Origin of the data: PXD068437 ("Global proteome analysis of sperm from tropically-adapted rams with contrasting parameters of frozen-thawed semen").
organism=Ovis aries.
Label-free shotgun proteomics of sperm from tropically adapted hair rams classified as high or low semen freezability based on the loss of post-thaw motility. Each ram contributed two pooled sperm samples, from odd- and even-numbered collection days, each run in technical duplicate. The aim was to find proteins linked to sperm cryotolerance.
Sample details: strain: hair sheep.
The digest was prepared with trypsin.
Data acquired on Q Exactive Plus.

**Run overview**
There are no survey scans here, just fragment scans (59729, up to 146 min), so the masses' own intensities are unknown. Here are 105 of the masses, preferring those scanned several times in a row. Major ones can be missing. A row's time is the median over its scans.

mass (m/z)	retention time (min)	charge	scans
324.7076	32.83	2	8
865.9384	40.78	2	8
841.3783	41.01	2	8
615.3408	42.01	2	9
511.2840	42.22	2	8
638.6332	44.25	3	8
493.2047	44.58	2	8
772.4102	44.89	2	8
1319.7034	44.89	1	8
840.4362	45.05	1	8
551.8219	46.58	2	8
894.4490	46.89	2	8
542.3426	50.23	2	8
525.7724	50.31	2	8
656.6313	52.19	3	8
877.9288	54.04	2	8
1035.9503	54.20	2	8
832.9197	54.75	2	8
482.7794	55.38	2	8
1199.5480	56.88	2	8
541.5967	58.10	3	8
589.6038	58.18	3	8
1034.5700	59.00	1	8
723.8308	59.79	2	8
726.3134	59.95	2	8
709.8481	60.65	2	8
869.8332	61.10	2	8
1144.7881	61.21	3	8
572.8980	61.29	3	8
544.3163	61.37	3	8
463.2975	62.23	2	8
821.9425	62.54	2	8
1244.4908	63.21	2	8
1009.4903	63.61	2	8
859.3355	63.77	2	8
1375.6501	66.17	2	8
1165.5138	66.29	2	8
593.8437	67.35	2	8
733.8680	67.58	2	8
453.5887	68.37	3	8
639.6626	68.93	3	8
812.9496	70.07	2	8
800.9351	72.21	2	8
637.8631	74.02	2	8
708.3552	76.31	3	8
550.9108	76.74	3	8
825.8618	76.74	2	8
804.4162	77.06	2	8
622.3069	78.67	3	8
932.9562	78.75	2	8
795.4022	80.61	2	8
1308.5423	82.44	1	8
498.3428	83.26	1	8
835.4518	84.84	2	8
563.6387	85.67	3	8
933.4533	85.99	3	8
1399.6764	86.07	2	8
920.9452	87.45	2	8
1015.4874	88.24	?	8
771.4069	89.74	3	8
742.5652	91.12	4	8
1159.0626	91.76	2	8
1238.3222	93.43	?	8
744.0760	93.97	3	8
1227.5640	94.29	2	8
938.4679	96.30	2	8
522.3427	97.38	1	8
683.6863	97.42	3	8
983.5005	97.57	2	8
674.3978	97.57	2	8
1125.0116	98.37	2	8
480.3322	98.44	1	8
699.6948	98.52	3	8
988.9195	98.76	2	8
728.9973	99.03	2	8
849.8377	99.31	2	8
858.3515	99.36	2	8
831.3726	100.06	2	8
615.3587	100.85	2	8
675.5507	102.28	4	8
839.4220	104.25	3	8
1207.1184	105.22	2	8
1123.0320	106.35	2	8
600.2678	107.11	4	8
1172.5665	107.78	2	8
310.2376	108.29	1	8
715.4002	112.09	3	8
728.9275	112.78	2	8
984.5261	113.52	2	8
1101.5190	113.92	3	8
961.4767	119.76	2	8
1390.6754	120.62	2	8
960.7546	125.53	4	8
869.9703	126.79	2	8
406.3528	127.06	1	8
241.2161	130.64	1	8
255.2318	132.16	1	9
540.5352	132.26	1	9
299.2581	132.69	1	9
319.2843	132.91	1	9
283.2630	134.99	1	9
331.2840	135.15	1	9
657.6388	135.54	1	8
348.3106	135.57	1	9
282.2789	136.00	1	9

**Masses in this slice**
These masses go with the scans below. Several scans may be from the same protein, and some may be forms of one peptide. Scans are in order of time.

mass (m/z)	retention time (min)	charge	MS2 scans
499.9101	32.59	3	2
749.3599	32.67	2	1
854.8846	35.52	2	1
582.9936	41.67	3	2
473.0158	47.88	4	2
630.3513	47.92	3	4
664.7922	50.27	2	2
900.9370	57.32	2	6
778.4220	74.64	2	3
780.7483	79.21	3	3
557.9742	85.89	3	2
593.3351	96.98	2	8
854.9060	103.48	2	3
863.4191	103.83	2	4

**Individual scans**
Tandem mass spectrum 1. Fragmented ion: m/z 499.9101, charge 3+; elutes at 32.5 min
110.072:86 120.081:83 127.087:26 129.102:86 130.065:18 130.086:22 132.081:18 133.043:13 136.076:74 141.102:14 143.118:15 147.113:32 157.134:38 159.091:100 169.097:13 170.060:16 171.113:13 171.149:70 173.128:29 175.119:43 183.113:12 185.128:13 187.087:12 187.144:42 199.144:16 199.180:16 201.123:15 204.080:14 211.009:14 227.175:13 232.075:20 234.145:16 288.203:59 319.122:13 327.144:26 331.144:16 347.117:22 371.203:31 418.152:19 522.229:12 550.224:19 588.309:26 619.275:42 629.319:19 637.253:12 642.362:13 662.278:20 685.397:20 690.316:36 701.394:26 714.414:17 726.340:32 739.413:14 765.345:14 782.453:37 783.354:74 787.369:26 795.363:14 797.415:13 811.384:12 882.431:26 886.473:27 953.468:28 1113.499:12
Marked peaks: imm H at 110.072, y1-H2O at 129.102, y1-NH3 at 130.086, imm C(cam) at 133.043, y1 at 147.113, imm W at 159.091, a2 at 171.149, b2 at 199.144, y2 at 234.145, int C[+57.0215]AV at 331.144, y3 at 371.203, int WC[+57.0215]A at 418.152, y6 at 726.340, y7-H2O at 765.345, y8 at 882.431, y9 at 953.468, y10 at 1113.499
Rank 1: VVWC[+57.0215]AVGPEEHSK - very strong

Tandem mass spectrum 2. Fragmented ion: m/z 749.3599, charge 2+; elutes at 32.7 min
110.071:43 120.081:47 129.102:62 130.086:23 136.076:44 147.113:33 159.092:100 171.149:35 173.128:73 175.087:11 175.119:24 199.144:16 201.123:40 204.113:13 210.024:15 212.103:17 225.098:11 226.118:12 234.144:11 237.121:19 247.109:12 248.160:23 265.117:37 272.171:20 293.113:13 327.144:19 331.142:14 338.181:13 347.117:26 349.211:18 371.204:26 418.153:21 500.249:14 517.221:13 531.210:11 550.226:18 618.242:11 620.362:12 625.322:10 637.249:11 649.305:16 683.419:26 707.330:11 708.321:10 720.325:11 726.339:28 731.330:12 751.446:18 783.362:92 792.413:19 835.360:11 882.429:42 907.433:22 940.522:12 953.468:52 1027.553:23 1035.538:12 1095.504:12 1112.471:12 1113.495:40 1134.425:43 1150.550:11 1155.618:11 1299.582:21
Same neutral mass as scan 1, at another charge and at about the same time. Shared peaks include that scan's b2, y1, y2, y3, y6, y8, y9 and y10.
Marked peaks: imm H at 110.071, y1-H2O at 129.102, y1-NH3 at 130.086, y1 at 147.113, imm W at 159.092, a2 at 171.149, b2 at 199.144, y2 at 234.144, int C[+57.0215]AV at 331.142, y3 at 371.204, int WC[+57.0215]A at 418.153, y4 at 500.249, int VWC[+57.0215]A at 517.221, y6 at 726.339, y7 at 783.362, y8 at 882.429, y9 at 953.468, y10 at 1113.495, y11 at 1299.582
Rank 1: VVWC[+57.0215]AVGPEEHSK - very strong

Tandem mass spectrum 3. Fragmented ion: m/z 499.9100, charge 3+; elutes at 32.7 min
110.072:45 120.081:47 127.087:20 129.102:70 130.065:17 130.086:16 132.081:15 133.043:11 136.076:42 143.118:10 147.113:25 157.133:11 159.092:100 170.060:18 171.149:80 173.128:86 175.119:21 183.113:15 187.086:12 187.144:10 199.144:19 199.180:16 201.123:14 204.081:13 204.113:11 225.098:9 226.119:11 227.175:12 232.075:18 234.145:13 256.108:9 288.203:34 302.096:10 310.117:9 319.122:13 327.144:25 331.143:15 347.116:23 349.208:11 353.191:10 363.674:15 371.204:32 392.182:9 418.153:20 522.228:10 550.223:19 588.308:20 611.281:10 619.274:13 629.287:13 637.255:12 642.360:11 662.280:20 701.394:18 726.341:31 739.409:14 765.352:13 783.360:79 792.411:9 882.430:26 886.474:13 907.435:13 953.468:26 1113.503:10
Same precursor as scan 1 and at about the same time. Recurring here: scan 1's b2, y1, y2, y3, y6, y8, y9 and y10.
Marked peaks: imm H at 110.072, y1-H2O at 129.102, y1-NH3 at 130.086, imm C(cam) at 133.043, y1 at 147.113, imm W at 159.092, a2 at 171.149, b2 at 199.144, int C[+57.0215]A-CO at 204.081, int HS at 225.098, int C[+57.0215]A at 232.075, y2 at 234.145, int WC[+57.0215]-CO at 319.122, int C[+57.0215]AV at 331.143, int WC[+57.0215] at 347.116, y3-H2O at 353.191, y6^2 at 363.674, y3 at 371.204, y7^2 at 392.182, int WC[+57.0215]A at 418.153, y5-H2O at 611.281, y5 at 629.287, y6 at 726.341, y7-H2O at 765.352, y7 at 783.360, y8 at 882.430, y9 at 953.468, y10 at 1113.503
Rank 1: VVWC[+57.0215]AVGPEEHSK - very strong

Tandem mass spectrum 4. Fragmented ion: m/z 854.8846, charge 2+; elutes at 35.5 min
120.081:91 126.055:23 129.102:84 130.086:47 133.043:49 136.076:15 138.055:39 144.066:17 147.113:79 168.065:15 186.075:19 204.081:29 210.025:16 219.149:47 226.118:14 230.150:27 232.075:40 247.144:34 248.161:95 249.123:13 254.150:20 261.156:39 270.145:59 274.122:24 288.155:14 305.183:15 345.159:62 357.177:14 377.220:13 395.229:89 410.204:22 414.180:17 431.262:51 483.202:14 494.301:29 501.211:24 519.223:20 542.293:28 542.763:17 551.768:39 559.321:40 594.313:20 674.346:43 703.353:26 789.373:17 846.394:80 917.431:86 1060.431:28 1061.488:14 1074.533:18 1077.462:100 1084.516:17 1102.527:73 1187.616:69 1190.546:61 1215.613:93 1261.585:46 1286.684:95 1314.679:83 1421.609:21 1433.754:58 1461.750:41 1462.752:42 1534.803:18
Marked peaks: y1-H2O at 129.102, y1-NH3 at 130.086, imm C(cam) at 133.043, y1 at 147.113, y2 at 261.156, b3-H2O at 270.145, b3 at 288.155, int LC[+57.0215]A at 345.159, y4 at 431.262, b5-H2O at 501.211, b5 at 519.223, y5-NH3 at 542.293, y5 at 559.321, y6 at 674.346, y7 at 789.373, y8 at 846.394, y9 at 917.431, y10-NH3 at 1060.431, y10 at 1077.462, y11 at 1190.546, y12 at 1261.585, y13 at 1421.609
Rank 1: SSLC[+57.0215]ALC[+57.0215]AGDDQGLNK - very strong
Probable second peptide in the scan: VFEGNRPTNSIVFTK [z=2] - b2 at 247.144, y2 at 248.161, y3 at 395.229, y4 at 494.301, b6 at 703.353, b10 at 1102.527, b11 at 1215.613, b12 at 1314.679, b13 at 1461.750

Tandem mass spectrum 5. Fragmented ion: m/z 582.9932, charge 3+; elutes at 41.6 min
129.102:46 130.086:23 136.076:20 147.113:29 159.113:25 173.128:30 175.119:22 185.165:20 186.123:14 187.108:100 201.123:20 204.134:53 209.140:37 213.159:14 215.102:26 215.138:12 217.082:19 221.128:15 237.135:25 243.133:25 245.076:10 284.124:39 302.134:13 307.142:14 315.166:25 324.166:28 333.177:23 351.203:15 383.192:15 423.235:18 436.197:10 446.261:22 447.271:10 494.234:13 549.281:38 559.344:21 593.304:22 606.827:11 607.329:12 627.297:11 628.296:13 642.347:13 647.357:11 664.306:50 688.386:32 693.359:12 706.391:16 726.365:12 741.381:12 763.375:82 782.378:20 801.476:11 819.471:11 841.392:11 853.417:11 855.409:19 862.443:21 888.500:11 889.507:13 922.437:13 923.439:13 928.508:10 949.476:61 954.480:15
Marked peaks: y1-H2O at 129.102, y1-NH3 at 130.086, y1 at 147.113, y2-H2O at 186.123, y2-NH3 at 187.108, y2 at 204.134, a2 at 209.140, b2 at 237.135, y3 at 351.203, b4 at 494.234, b5 at 593.304, b10^2 at 606.827, b10^2 isotope at 607.329, b11^2 at 642.347, b6 at 706.391, b7 at 819.471, y8 at 928.508
Rank 1: HVEQVLLHQQALFGK - very strong

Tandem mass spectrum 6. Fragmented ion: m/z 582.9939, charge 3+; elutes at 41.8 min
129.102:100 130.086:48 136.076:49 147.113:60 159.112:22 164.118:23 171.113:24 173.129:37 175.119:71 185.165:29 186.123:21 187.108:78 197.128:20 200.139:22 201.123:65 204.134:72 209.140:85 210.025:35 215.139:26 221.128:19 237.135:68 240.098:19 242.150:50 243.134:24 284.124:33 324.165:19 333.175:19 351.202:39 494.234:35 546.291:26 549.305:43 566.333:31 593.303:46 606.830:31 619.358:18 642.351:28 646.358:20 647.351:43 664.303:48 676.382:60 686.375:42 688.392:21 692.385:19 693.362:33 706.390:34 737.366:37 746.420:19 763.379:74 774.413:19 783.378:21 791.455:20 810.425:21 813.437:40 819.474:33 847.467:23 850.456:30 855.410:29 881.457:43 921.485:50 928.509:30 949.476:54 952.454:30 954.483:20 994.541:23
Same precursor as scan 5 and at about the same time. The peaks in common include that scan's b6, b7, b10^2, b11^2, y1, y2, y3 and y8.
Marked peaks: y1-H2O at 129.102, y1-NH3 at 130.086, y1 at 147.113, y2-H2O at 186.123, y2-NH3 at 187.108, y2 at 204.134, a2 at 209.140, b2 at 237.135, y3 at 351.202, b4 at 494.234, b5 at 593.303, b10^2 at 606.830, b11^2 at 642.351, y6-NH3 at 646.358, b6 at 706.390, y7-NH3 at 774.413, b7 at 819.474, y8 at 928.509
Rank 1: HVEQVLLHQQALFGK - very strong

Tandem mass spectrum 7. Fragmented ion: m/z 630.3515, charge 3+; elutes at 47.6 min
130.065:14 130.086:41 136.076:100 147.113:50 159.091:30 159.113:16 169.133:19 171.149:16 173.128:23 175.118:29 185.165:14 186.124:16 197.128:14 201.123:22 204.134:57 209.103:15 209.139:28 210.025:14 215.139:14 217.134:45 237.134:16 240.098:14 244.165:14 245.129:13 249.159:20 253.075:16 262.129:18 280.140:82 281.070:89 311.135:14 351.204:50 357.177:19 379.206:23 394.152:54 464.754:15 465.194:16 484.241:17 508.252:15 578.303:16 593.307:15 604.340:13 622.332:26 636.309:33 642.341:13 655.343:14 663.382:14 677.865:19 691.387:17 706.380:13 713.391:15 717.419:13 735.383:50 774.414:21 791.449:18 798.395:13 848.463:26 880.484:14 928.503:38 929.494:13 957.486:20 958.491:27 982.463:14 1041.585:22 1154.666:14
Against scan 6, the neutral mass is about 142.07 Da heavier. Recurring here: scan 6's y1, y2, y3 and y8. Shifted by that mass, divided by the ion's charge: scan 6's b2 to 379.206 (b4 here), b4 to 636.309 (b6 here), b5 to 735.383 (b7 here), b6 to 848.463 (b8 here), b10^2 to 677.865 (b12^2 here).
Marked peaks: y1-NH3 at 130.086, y1 at 147.113, y2-H2O at 186.124, y2 at 204.134, b3-H2O at 262.129, b3 at 280.140, y3 at 351.204, int VEQ at 357.177, b4 at 379.206, y8^2 at 464.754, b5 at 508.252, b6 at 636.309, y6 at 663.382, b12^2 at 677.865, b13^2 at 713.391, b7 at 735.383, y7-NH3 at 774.414, y7 at 791.449, b8 at 848.463, y8 at 928.503, y9 at 1041.585, y10 at 1154.666
Rank 1: AAHVEQVLLHQQALFGK - very strong

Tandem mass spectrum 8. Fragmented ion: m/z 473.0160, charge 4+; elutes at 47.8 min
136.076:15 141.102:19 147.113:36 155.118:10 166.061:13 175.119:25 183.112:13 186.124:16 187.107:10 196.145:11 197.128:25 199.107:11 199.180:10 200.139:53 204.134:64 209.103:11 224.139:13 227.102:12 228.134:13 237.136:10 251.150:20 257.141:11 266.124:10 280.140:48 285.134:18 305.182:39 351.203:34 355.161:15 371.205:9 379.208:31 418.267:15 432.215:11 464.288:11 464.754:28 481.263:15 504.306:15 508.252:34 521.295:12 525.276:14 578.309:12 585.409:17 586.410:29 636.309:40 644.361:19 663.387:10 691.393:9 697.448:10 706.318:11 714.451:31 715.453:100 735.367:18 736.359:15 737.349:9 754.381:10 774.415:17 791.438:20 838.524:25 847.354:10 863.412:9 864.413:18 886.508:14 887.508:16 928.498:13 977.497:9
Same neutral mass as scan 7, in a different charge state and at about the same time. The peaks in common include that scan's b6, y1, y2, y3, y6, y7, y8 and y8^2.
Marked peaks: y1 at 147.113, y2-H2O at 186.124, y2-NH3 at 187.107, y2 at 204.134, b3 at 280.140, y3 at 351.203, b4 at 379.208, y4 at 464.288, y8^2 at 464.754, b5 at 508.252, y9^2 at 521.295, b6 at 636.309, y6 at 663.387, y12^2 at 691.393, y7-NH3 at 774.415, y7 at 791.438, y8 at 928.498
Rank 1: AAHVEQVLLHQQALFGK - very strong

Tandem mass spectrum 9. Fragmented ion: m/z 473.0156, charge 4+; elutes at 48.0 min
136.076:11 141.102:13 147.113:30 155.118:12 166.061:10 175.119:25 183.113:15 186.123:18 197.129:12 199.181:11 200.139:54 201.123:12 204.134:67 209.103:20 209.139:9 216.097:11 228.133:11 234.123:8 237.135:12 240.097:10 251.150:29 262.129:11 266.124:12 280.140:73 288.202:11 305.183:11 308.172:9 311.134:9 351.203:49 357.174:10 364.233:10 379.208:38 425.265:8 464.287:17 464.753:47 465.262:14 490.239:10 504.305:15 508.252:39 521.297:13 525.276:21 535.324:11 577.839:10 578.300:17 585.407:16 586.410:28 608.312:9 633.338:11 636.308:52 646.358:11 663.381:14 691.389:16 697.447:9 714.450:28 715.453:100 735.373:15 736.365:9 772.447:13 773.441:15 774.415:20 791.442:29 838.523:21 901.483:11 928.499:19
Same neutral mass as scan 7, at another charge and at about the same time. Shared peaks include scan 7's b7, y1, y2, y3, y6, y7, y8 and y8^2.
Marked peaks: y1 at 147.113, y2-H2O at 186.123, int QV-CO at 200.139, y2 at 204.134, int AH at 209.103, int HV-CO at 209.139, int QV at 228.133, int HV at 237.135, int LH at 251.150, b3-H2O at 262.129, int HQ at 266.124, b3 at 280.140, int AHV at 308.172, y3 at 351.203, int VEQ at 357.174, int LLH at 364.233, b4 at 379.208, y4 at 464.287, y8^2 at 464.753, b5-H2O at 490.239, b5 at 508.252, y9^2 at 521.297, y5 at 535.324, y10^2 at 577.839, a6 at 608.312, b6 at 636.308, y6-NH3 at 646.358, y6 at 663.381, b7 at 735.373, y7-NH3 at 774.415, y7 at 791.442, y8 at 928.499
Rank 1: AAHVEQVLLHQQALFGK - very strong

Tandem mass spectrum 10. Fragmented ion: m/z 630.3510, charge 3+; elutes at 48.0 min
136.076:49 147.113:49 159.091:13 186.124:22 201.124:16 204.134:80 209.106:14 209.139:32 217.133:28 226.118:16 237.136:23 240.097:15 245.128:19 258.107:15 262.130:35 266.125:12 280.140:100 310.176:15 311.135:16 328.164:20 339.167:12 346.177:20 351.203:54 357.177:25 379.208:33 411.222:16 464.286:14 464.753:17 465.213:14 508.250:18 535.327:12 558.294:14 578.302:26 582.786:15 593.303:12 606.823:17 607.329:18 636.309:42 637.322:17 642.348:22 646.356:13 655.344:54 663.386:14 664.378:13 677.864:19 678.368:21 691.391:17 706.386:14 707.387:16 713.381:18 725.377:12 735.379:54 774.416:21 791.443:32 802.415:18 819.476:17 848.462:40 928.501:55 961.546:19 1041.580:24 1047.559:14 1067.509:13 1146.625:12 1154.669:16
Same precursor as scan 7 and at about the same time. The peaks in common include that scan's y2, y3, y6, y7, y8, y8^2, y9 and y10.
Marked peaks: y1 at 147.113, y2-H2O at 186.124, y2 at 204.134, int HV-CO at 209.139, int HV at 237.136, int EQ-H2O at 240.097, int EQ at 258.107, b3-H2O at 262.130, int HQ at 266.125, b3 at 280.140, int QQA at 328.164, int VEQ-H2O at 339.167, y3 at 351.203, int VEQ at 357.177, b4 at 379.208, y4 at 464.286, y8^2 at 464.753, b5 at 508.250, y5 at 535.327, b6 at 636.309, y6-NH3 at 646.356, y6 at 663.386, b12^2 at 677.864, b12^2 isotope at 678.368, a7 at 707.387, b13^2 at 713.381, b7 at 735.379, y7-NH3 at 774.416, y7 at 791.443, b8 at 848.462, y8 at 928.501, b9 at 961.546, y9 at 1041.580, y10 at 1154.669
Rank 1: AAHVEQVLLHQQALFGK - very strong

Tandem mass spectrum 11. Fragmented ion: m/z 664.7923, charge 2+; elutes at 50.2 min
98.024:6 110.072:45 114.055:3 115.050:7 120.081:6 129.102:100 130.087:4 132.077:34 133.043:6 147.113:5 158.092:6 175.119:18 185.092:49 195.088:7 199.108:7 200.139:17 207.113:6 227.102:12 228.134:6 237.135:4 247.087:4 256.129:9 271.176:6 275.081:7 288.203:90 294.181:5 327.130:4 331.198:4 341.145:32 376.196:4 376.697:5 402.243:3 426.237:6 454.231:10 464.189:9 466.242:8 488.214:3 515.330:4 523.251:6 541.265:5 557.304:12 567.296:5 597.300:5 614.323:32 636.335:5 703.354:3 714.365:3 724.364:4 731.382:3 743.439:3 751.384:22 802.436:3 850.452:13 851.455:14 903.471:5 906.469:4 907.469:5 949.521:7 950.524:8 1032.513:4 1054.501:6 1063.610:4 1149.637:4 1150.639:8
Marked peaks: imm F at 120.081, y1-H2O at 129.102, y1-NH3 at 130.087, imm C(cam) at 133.043, y1 at 147.113, a2 at 247.087, b2 at 275.081, y2 at 294.181, y4 at 567.296, y5 at 714.365, y8 at 1054.501
Rank 1: NC[+57.0215]PDQFC[+57.0215]LFK - strong

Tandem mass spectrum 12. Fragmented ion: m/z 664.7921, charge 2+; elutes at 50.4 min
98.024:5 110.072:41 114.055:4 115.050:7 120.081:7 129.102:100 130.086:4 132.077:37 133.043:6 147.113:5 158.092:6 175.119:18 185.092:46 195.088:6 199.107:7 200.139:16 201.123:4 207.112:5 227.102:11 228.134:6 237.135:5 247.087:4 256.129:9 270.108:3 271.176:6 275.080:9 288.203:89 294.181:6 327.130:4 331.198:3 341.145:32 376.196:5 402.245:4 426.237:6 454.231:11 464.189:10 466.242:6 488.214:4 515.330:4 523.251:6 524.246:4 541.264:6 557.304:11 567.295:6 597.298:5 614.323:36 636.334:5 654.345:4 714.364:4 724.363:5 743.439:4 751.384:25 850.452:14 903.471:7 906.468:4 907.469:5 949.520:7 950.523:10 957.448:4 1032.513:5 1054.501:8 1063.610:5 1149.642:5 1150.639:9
Same precursor as scan 11 and at about the same time. Shared peaks include scan 11's b2, y1, y2, y4, y5 and y8.
Marked peaks: imm F at 120.081, y1-H2O at 129.102, y1-NH3 at 130.086, imm C(cam) at 133.043, y1 at 147.113, a2 at 247.087, b2 at 275.080, y2 at 294.181, y4 at 567.295, y5 at 714.364, y7 at 957.448, y8 at 1054.501
Rank 1: NC[+57.0215]PDQFC[+57.0215]LFK - strong

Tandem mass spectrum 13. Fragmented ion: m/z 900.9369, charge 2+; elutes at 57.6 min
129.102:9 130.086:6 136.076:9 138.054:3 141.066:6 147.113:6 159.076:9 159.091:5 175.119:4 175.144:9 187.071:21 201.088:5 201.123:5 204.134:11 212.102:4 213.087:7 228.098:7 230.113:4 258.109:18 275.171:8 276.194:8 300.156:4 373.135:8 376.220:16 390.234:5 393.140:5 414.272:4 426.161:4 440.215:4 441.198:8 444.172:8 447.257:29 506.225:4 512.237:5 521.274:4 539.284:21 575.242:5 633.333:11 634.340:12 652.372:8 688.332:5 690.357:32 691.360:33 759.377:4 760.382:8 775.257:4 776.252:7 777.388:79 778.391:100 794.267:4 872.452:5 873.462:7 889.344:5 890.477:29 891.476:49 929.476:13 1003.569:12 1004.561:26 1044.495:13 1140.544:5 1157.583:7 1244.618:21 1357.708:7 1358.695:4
Marked peaks: y1-H2O at 129.102, y1-NH3 at 130.086, imm Y at 136.076, y1 at 147.113, a2 at 159.076, b2 at 187.071, y2 at 204.134, a3 at 230.113, b3 at 258.109, y3 at 275.171, int DAL at 300.156, b4 at 373.135, y4 at 376.220, int DGGY at 393.140, b5-H2O at 426.161, int YIY at 440.215, b5 at 444.172, y5-H2O at 521.274, y5 at 539.284, y6 at 652.372, y8 at 872.452, y9 at 929.476, y10 at 1044.495, y11 at 1157.583, y12 at 1244.618, y13 at 1357.708
Rank 1: GEADALSLDGGYIYTAGK - very strong

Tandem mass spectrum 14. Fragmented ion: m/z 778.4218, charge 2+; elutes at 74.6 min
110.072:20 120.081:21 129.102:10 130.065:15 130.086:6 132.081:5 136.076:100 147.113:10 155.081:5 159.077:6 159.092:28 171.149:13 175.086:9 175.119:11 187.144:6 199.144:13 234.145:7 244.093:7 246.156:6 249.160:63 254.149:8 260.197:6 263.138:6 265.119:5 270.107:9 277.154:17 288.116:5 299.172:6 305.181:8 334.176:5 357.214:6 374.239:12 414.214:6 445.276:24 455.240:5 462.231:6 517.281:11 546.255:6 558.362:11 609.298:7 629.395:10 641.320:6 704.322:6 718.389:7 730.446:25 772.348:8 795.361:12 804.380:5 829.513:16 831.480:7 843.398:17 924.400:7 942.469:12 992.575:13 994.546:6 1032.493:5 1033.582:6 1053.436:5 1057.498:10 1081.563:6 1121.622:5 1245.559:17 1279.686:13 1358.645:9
Marked peaks: y1-H2O at 129.102, y1-NH3 at 130.086, imm Y at 136.076, y1 at 147.113, int GT at 159.077, a2 at 249.160, y2 at 260.197, int YV at 263.138, b2 at 277.154, int IAN at 299.172, b3 at 334.176, y3-NH3 at 357.214, y3 at 374.239, y4 at 445.276, b5-H2O at 546.255, y5 at 558.362, y6 at 629.395, y7 at 730.446, y8 at 829.513, y9 at 992.575, y10 at 1121.622, y12 at 1279.686
Rank 1: YLGTEYVTAIANLK - very strong
Probable second peptide in the scan: VVIGMDVAASEFYR [z=2] - y1 at 175.119, b2 at 199.144, y7 at 843.398, y8 at 942.469, y9 at 1057.498, y11 at 1245.559, y12 at 1358.645

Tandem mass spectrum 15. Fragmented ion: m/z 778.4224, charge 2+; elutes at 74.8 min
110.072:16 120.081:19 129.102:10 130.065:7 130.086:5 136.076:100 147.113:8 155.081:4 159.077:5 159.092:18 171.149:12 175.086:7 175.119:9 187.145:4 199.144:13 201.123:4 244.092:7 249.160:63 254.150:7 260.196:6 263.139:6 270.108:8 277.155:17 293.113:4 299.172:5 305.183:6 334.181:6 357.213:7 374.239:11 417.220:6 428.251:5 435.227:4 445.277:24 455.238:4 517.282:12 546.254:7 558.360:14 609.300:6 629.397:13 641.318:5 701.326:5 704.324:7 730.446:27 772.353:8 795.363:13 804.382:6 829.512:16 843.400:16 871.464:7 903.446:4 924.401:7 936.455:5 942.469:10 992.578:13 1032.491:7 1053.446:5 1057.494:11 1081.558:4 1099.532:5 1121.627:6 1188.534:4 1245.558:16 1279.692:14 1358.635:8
Same precursor as scan 14 and at about the same time. Recurring here: that scan's y4, y5, y6, y7, y8, y9, y10 and y12.
Marked peaks: y1-H2O at 129.102, y1-NH3 at 130.086, imm Y at 136.076, y1 at 147.113, int GT at 159.077, int VT at 201.123, a2 at 249.160, y2 at 260.196, int YV at 263.139, b2 at 277.155, int EY at 293.113, int IAN at 299.172, y3-NH3 at 357.213, y3 at 374.239, y4-NH3 at 428.251, b4 at 435.227, y4 at 445.277, b5-H2O at 546.254, y5 at 558.360, y6 at 629.397, y7 at 730.446, y8 at 829.512, y9 at 992.578, y10 at 1121.627, y12 at 1279.692
Rank 1: YLGTEYVTAIANLK - very strong
Probable second peptide in the scan: VVIGMDVAASEFYR [z=2] - y1 at 175.119, b2 at 199.144, y5 at 701.326, y7 at 843.400, y8 at 942.469, y9 at 1057.494, y10 at 1188.534, y11 at 1245.558, y12 at 1358.635

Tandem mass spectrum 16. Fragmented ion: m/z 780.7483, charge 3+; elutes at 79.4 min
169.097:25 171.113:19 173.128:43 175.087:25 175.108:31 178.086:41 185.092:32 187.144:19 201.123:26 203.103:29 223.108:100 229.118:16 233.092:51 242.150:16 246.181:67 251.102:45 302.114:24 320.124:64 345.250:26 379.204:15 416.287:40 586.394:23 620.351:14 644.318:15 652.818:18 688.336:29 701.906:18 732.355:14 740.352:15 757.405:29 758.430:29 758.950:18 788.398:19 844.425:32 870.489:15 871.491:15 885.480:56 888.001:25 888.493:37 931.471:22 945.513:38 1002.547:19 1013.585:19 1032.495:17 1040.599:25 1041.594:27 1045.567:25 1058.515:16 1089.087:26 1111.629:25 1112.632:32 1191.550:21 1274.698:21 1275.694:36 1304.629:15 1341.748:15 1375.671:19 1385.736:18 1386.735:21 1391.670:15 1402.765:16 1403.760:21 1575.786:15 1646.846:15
Marked peaks: y3^2 at 173.128, a2 at 223.108, b2-H2O at 233.092, int AVA at 242.150, y2 at 246.181, b2 at 251.102, b3-H2O at 320.124, y3 at 345.250, y4 at 416.287, y6 at 586.394, y13^2 at 701.906, y16^2 at 888.001, y17^2 at 945.513, y19^2 at 1045.567, y20^2 at 1089.087
Rank 1: YSSLDC[+57.0215]VLRPTEGYLAVAVVK - strong

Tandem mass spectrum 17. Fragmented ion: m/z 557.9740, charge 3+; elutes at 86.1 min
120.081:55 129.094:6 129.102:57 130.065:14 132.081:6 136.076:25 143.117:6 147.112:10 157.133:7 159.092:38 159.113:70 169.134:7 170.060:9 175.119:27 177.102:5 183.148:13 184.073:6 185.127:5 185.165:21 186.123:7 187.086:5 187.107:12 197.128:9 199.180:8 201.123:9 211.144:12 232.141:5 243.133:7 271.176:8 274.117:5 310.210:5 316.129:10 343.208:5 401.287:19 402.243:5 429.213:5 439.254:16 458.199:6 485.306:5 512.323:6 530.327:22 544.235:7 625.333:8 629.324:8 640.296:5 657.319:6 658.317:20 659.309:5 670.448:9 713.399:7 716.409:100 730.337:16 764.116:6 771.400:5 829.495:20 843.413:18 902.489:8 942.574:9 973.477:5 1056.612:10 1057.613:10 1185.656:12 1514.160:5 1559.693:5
Marked peaks: imm W at 159.092, a2 at 159.113, y1 at 175.119, int GK at 186.123, b2 at 187.107, int EL at 243.133, y2-NH3 at 271.176, int WE at 316.129, y3 at 401.287, int IWE at 429.213, y4-H2O at 512.323, y4 at 530.327, y5 at 716.409, b7 at 730.337, y6 at 829.495, b8 at 843.413, y7 at 942.574, y8 at 1056.612, y8 isotope at 1057.613, y9 at 1185.656
Rank 1: SVDGKENLIWELLR - very strong

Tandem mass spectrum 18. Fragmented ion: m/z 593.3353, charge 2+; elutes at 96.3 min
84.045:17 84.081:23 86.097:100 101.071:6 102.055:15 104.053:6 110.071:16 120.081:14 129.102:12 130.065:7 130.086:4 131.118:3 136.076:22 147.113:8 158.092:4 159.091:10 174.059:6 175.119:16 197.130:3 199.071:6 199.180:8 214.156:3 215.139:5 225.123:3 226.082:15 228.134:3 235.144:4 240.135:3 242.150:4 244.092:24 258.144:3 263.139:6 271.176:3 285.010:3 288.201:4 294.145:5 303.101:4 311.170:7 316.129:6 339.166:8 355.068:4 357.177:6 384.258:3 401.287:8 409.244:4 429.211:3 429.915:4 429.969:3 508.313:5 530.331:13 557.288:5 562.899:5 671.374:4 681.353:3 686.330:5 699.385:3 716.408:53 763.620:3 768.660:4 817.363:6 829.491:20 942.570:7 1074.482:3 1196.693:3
Compared with scan 17, the neutral mass is about 486.24 Da lighter. Recurring here: scan 17's y1, y3, y4, y5, y6 and y7. Shifted by that mass: scan 17's b7 to 244.092 (b2 here), b8 to 357.177 (b3 here).
Marked peaks: imm E-H2O at 84.045, imm L/I at 86.097, a1 at 102.055, y1-NH3 at 158.092, imm W at 159.091, y1 at 175.119, b2-H2O at 226.082, int NL at 228.134, b2 at 244.092, y2-NH3 at 271.176, y2 at 288.201, int WE at 316.129, b3-H2O at 339.166, b3 at 357.177, y3-NH3 at 384.258, y3 at 401.287, int IWE at 429.211, y4 at 530.331, y5-NH3 at 699.385, y5 at 716.408, y6 at 829.491, y7 at 942.570
Rank 1: ENLIWELLR - very strong

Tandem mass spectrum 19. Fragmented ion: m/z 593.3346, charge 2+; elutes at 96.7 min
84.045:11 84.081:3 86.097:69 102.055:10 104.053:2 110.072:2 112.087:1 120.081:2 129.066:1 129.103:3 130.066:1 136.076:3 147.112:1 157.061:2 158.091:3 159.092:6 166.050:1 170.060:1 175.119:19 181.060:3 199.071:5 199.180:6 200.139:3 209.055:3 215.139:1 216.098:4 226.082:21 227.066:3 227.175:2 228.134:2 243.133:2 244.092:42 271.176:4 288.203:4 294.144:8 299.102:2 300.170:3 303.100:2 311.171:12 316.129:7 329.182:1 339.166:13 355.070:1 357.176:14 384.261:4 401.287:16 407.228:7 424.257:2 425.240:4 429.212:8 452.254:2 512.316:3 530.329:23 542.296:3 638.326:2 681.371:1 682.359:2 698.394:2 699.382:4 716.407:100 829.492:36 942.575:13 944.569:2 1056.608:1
Same precursor as scan 18 and at about the same time. Shared peaks include scan 18's b3, y1, y2, y3, y4, y5, y6 and y7.
Marked peaks: imm E-H2O at 84.045, imm L/I at 86.097, a1 at 102.055, imm R-NH3 at 112.087, y1-NH3 at 158.091, imm W at 159.092, y1 at 175.119, int LI-CO at 199.180, int NL-CO at 200.139, int EL-CO at 215.139, a2 at 216.098, b2-H2O at 226.082, b2-NH3 at 227.066, int LI at 227.175, int NL at 228.134, int EL at 243.133, b2 at 244.092, y2-NH3 at 271.176, y2 at 288.203, int IW at 300.170, int WE at 316.129, a3 at 329.182, b3-H2O at 339.166, b3 at 357.176, y3-NH3 at 384.261, y3 at 401.287, int IWE at 429.212, b4-H2O at 452.254, y4-H2O at 512.316, y4 at 530.329, int LIWE at 542.296, b5-H2O at 638.326, y5-H2O at 698.394, y5-NH3 at 699.382, y5 at 716.407, y6 at 829.492, y7 at 942.575
Rank 1: ENLIWELLR - very strong

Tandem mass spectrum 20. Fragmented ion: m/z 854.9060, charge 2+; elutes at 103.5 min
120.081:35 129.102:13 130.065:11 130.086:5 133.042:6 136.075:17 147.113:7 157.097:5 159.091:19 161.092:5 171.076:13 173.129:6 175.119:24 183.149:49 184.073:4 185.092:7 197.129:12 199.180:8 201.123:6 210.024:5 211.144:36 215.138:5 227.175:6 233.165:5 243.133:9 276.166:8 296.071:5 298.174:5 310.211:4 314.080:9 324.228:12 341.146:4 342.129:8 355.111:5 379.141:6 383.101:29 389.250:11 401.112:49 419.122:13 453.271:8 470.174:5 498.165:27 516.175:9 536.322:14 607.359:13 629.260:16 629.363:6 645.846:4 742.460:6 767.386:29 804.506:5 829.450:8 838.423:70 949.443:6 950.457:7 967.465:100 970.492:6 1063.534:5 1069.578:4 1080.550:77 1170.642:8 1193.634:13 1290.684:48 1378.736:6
Marked peaks: imm F at 120.081, imm C(cam) at 133.042, int SP-CO at 157.097, y1 at 175.119, int PL-CO at 183.149, int SP at 185.092, int LT-H2O at 197.129, int LL-CO at 199.180, int PL at 211.144, int LT at 215.138, int LL at 227.175, int LE at 243.133, y2 at 276.166, int SPL at 298.174, b3-H2O at 314.080, int PLL at 324.228, int C[+57.0215]AF at 379.141, y3 at 389.250, b4-H2O at 401.112, b4 at 419.122, int PLLE at 453.271, b5-H2O at 498.165, b5 at 516.175, y4 at 536.322, y5 at 607.359, b6 at 629.260, y11^2 at 645.846, y6 at 767.386, y7 at 838.423, y8 at 967.465, y9 at 1080.550, y10 at 1193.634, y11 at 1290.684
Rank 1: C[+39.9949]STSPLLEAC[+57.0215]AFLTR - moderate

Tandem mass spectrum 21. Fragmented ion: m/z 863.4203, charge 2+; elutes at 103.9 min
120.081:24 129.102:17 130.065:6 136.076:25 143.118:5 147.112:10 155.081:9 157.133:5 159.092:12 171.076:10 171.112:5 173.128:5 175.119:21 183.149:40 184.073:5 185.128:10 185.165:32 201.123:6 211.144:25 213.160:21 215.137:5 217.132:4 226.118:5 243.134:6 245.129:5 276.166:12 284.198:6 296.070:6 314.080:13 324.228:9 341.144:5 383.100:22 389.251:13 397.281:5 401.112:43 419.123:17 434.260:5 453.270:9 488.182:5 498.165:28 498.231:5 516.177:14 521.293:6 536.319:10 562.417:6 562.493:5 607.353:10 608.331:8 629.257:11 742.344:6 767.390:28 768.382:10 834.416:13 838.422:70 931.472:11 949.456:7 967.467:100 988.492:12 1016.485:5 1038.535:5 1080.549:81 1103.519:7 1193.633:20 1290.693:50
Marked peaks: imm F at 120.081, y1 at 175.119, int PL-CO at 183.149, int PL at 211.144, int LT at 215.137, int LE at 243.134, y2 at 276.166, int PLL at 324.228, y3 at 389.251, int PLLE at 453.270, y4 at 536.319, y5 at 607.353, y6 at 767.390, y7 at 838.422, y8-H2O at 949.456, y8 at 967.467, y9 at 1080.549, y10 at 1193.633, y11 at 1290.693
Rank 1: C[+57.0215]STSPLLEAC[+57.0215]AFLTR - very strong

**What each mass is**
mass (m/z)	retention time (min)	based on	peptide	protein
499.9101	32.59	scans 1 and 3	VVWC[+57.0215]AVGPEEHSK	Lactotransferrin (A0A836CWA4)
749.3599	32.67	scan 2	VVWC[+57.0215]AVGPEEHSK	Lactotransferrin (A0A836CWA4)
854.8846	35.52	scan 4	SSLC[+57.0215]ALC[+57.0215]AGDDQGLNK	Lactotransferrin (A0A836CWA4)
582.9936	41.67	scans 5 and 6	HVEQVLLHQQALFGK	Lactotransferrin (A0A836CWA4)
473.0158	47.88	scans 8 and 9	AAHVEQVLLHQQALFGK	Lactotransferrin (A0A836CWA4)
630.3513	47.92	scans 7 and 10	AAHVEQVLLHQQALFGK	Lactotransferrin (A0A836CWA4)
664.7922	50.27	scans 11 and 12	NC[+57.0215]PDQFC[+57.0215]LFK	Lactotransferrin (A0A836CWA4)
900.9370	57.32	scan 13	GEADALSLDGGYIYTAGK	Lactotransferrin (A0A836CWA4)
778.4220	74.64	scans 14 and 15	YLGTEYVTAIANLK	Lactotransferrin (A0A836CWA4)
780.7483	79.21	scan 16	YSSLDC[+57.0215]VLRPTEGYLAVAVVK	Lactotransferrin (A0A836CWA4)
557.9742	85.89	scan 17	SVDGKENLIWELLR	Lactotransferrin (A0A836CWA4)
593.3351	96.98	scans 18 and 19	ENLIWELLR	Lactotransferrin (A0A836CWA4)
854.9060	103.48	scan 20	C[+39.9949]STSPLLEAC[+57.0215]AFLTR (uncertain)	Lactotransferrin (A0A836CWA4), if the peptide is right
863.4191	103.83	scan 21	C[+57.0215]STSPLLEAC[+57.0215]AFLTR	Lactotransferrin (A0A836CWA4)

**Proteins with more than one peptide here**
- Scans 1, 2, 3, 4, 5, 6, 7, 8, 9, 10, 11, 12, 13, 14, 15, 16, 17, 18, 19 and 21: 11 peptides of Lactotransferrin (JEQ12_008530, A0A836CWA4). These scans cover residues 278-291, 364-376, 406-423, 439-459, 518-533, 623-639, 643-652, 679-692 and 694-708 of its 708 residues. Scan 20 may belong here too.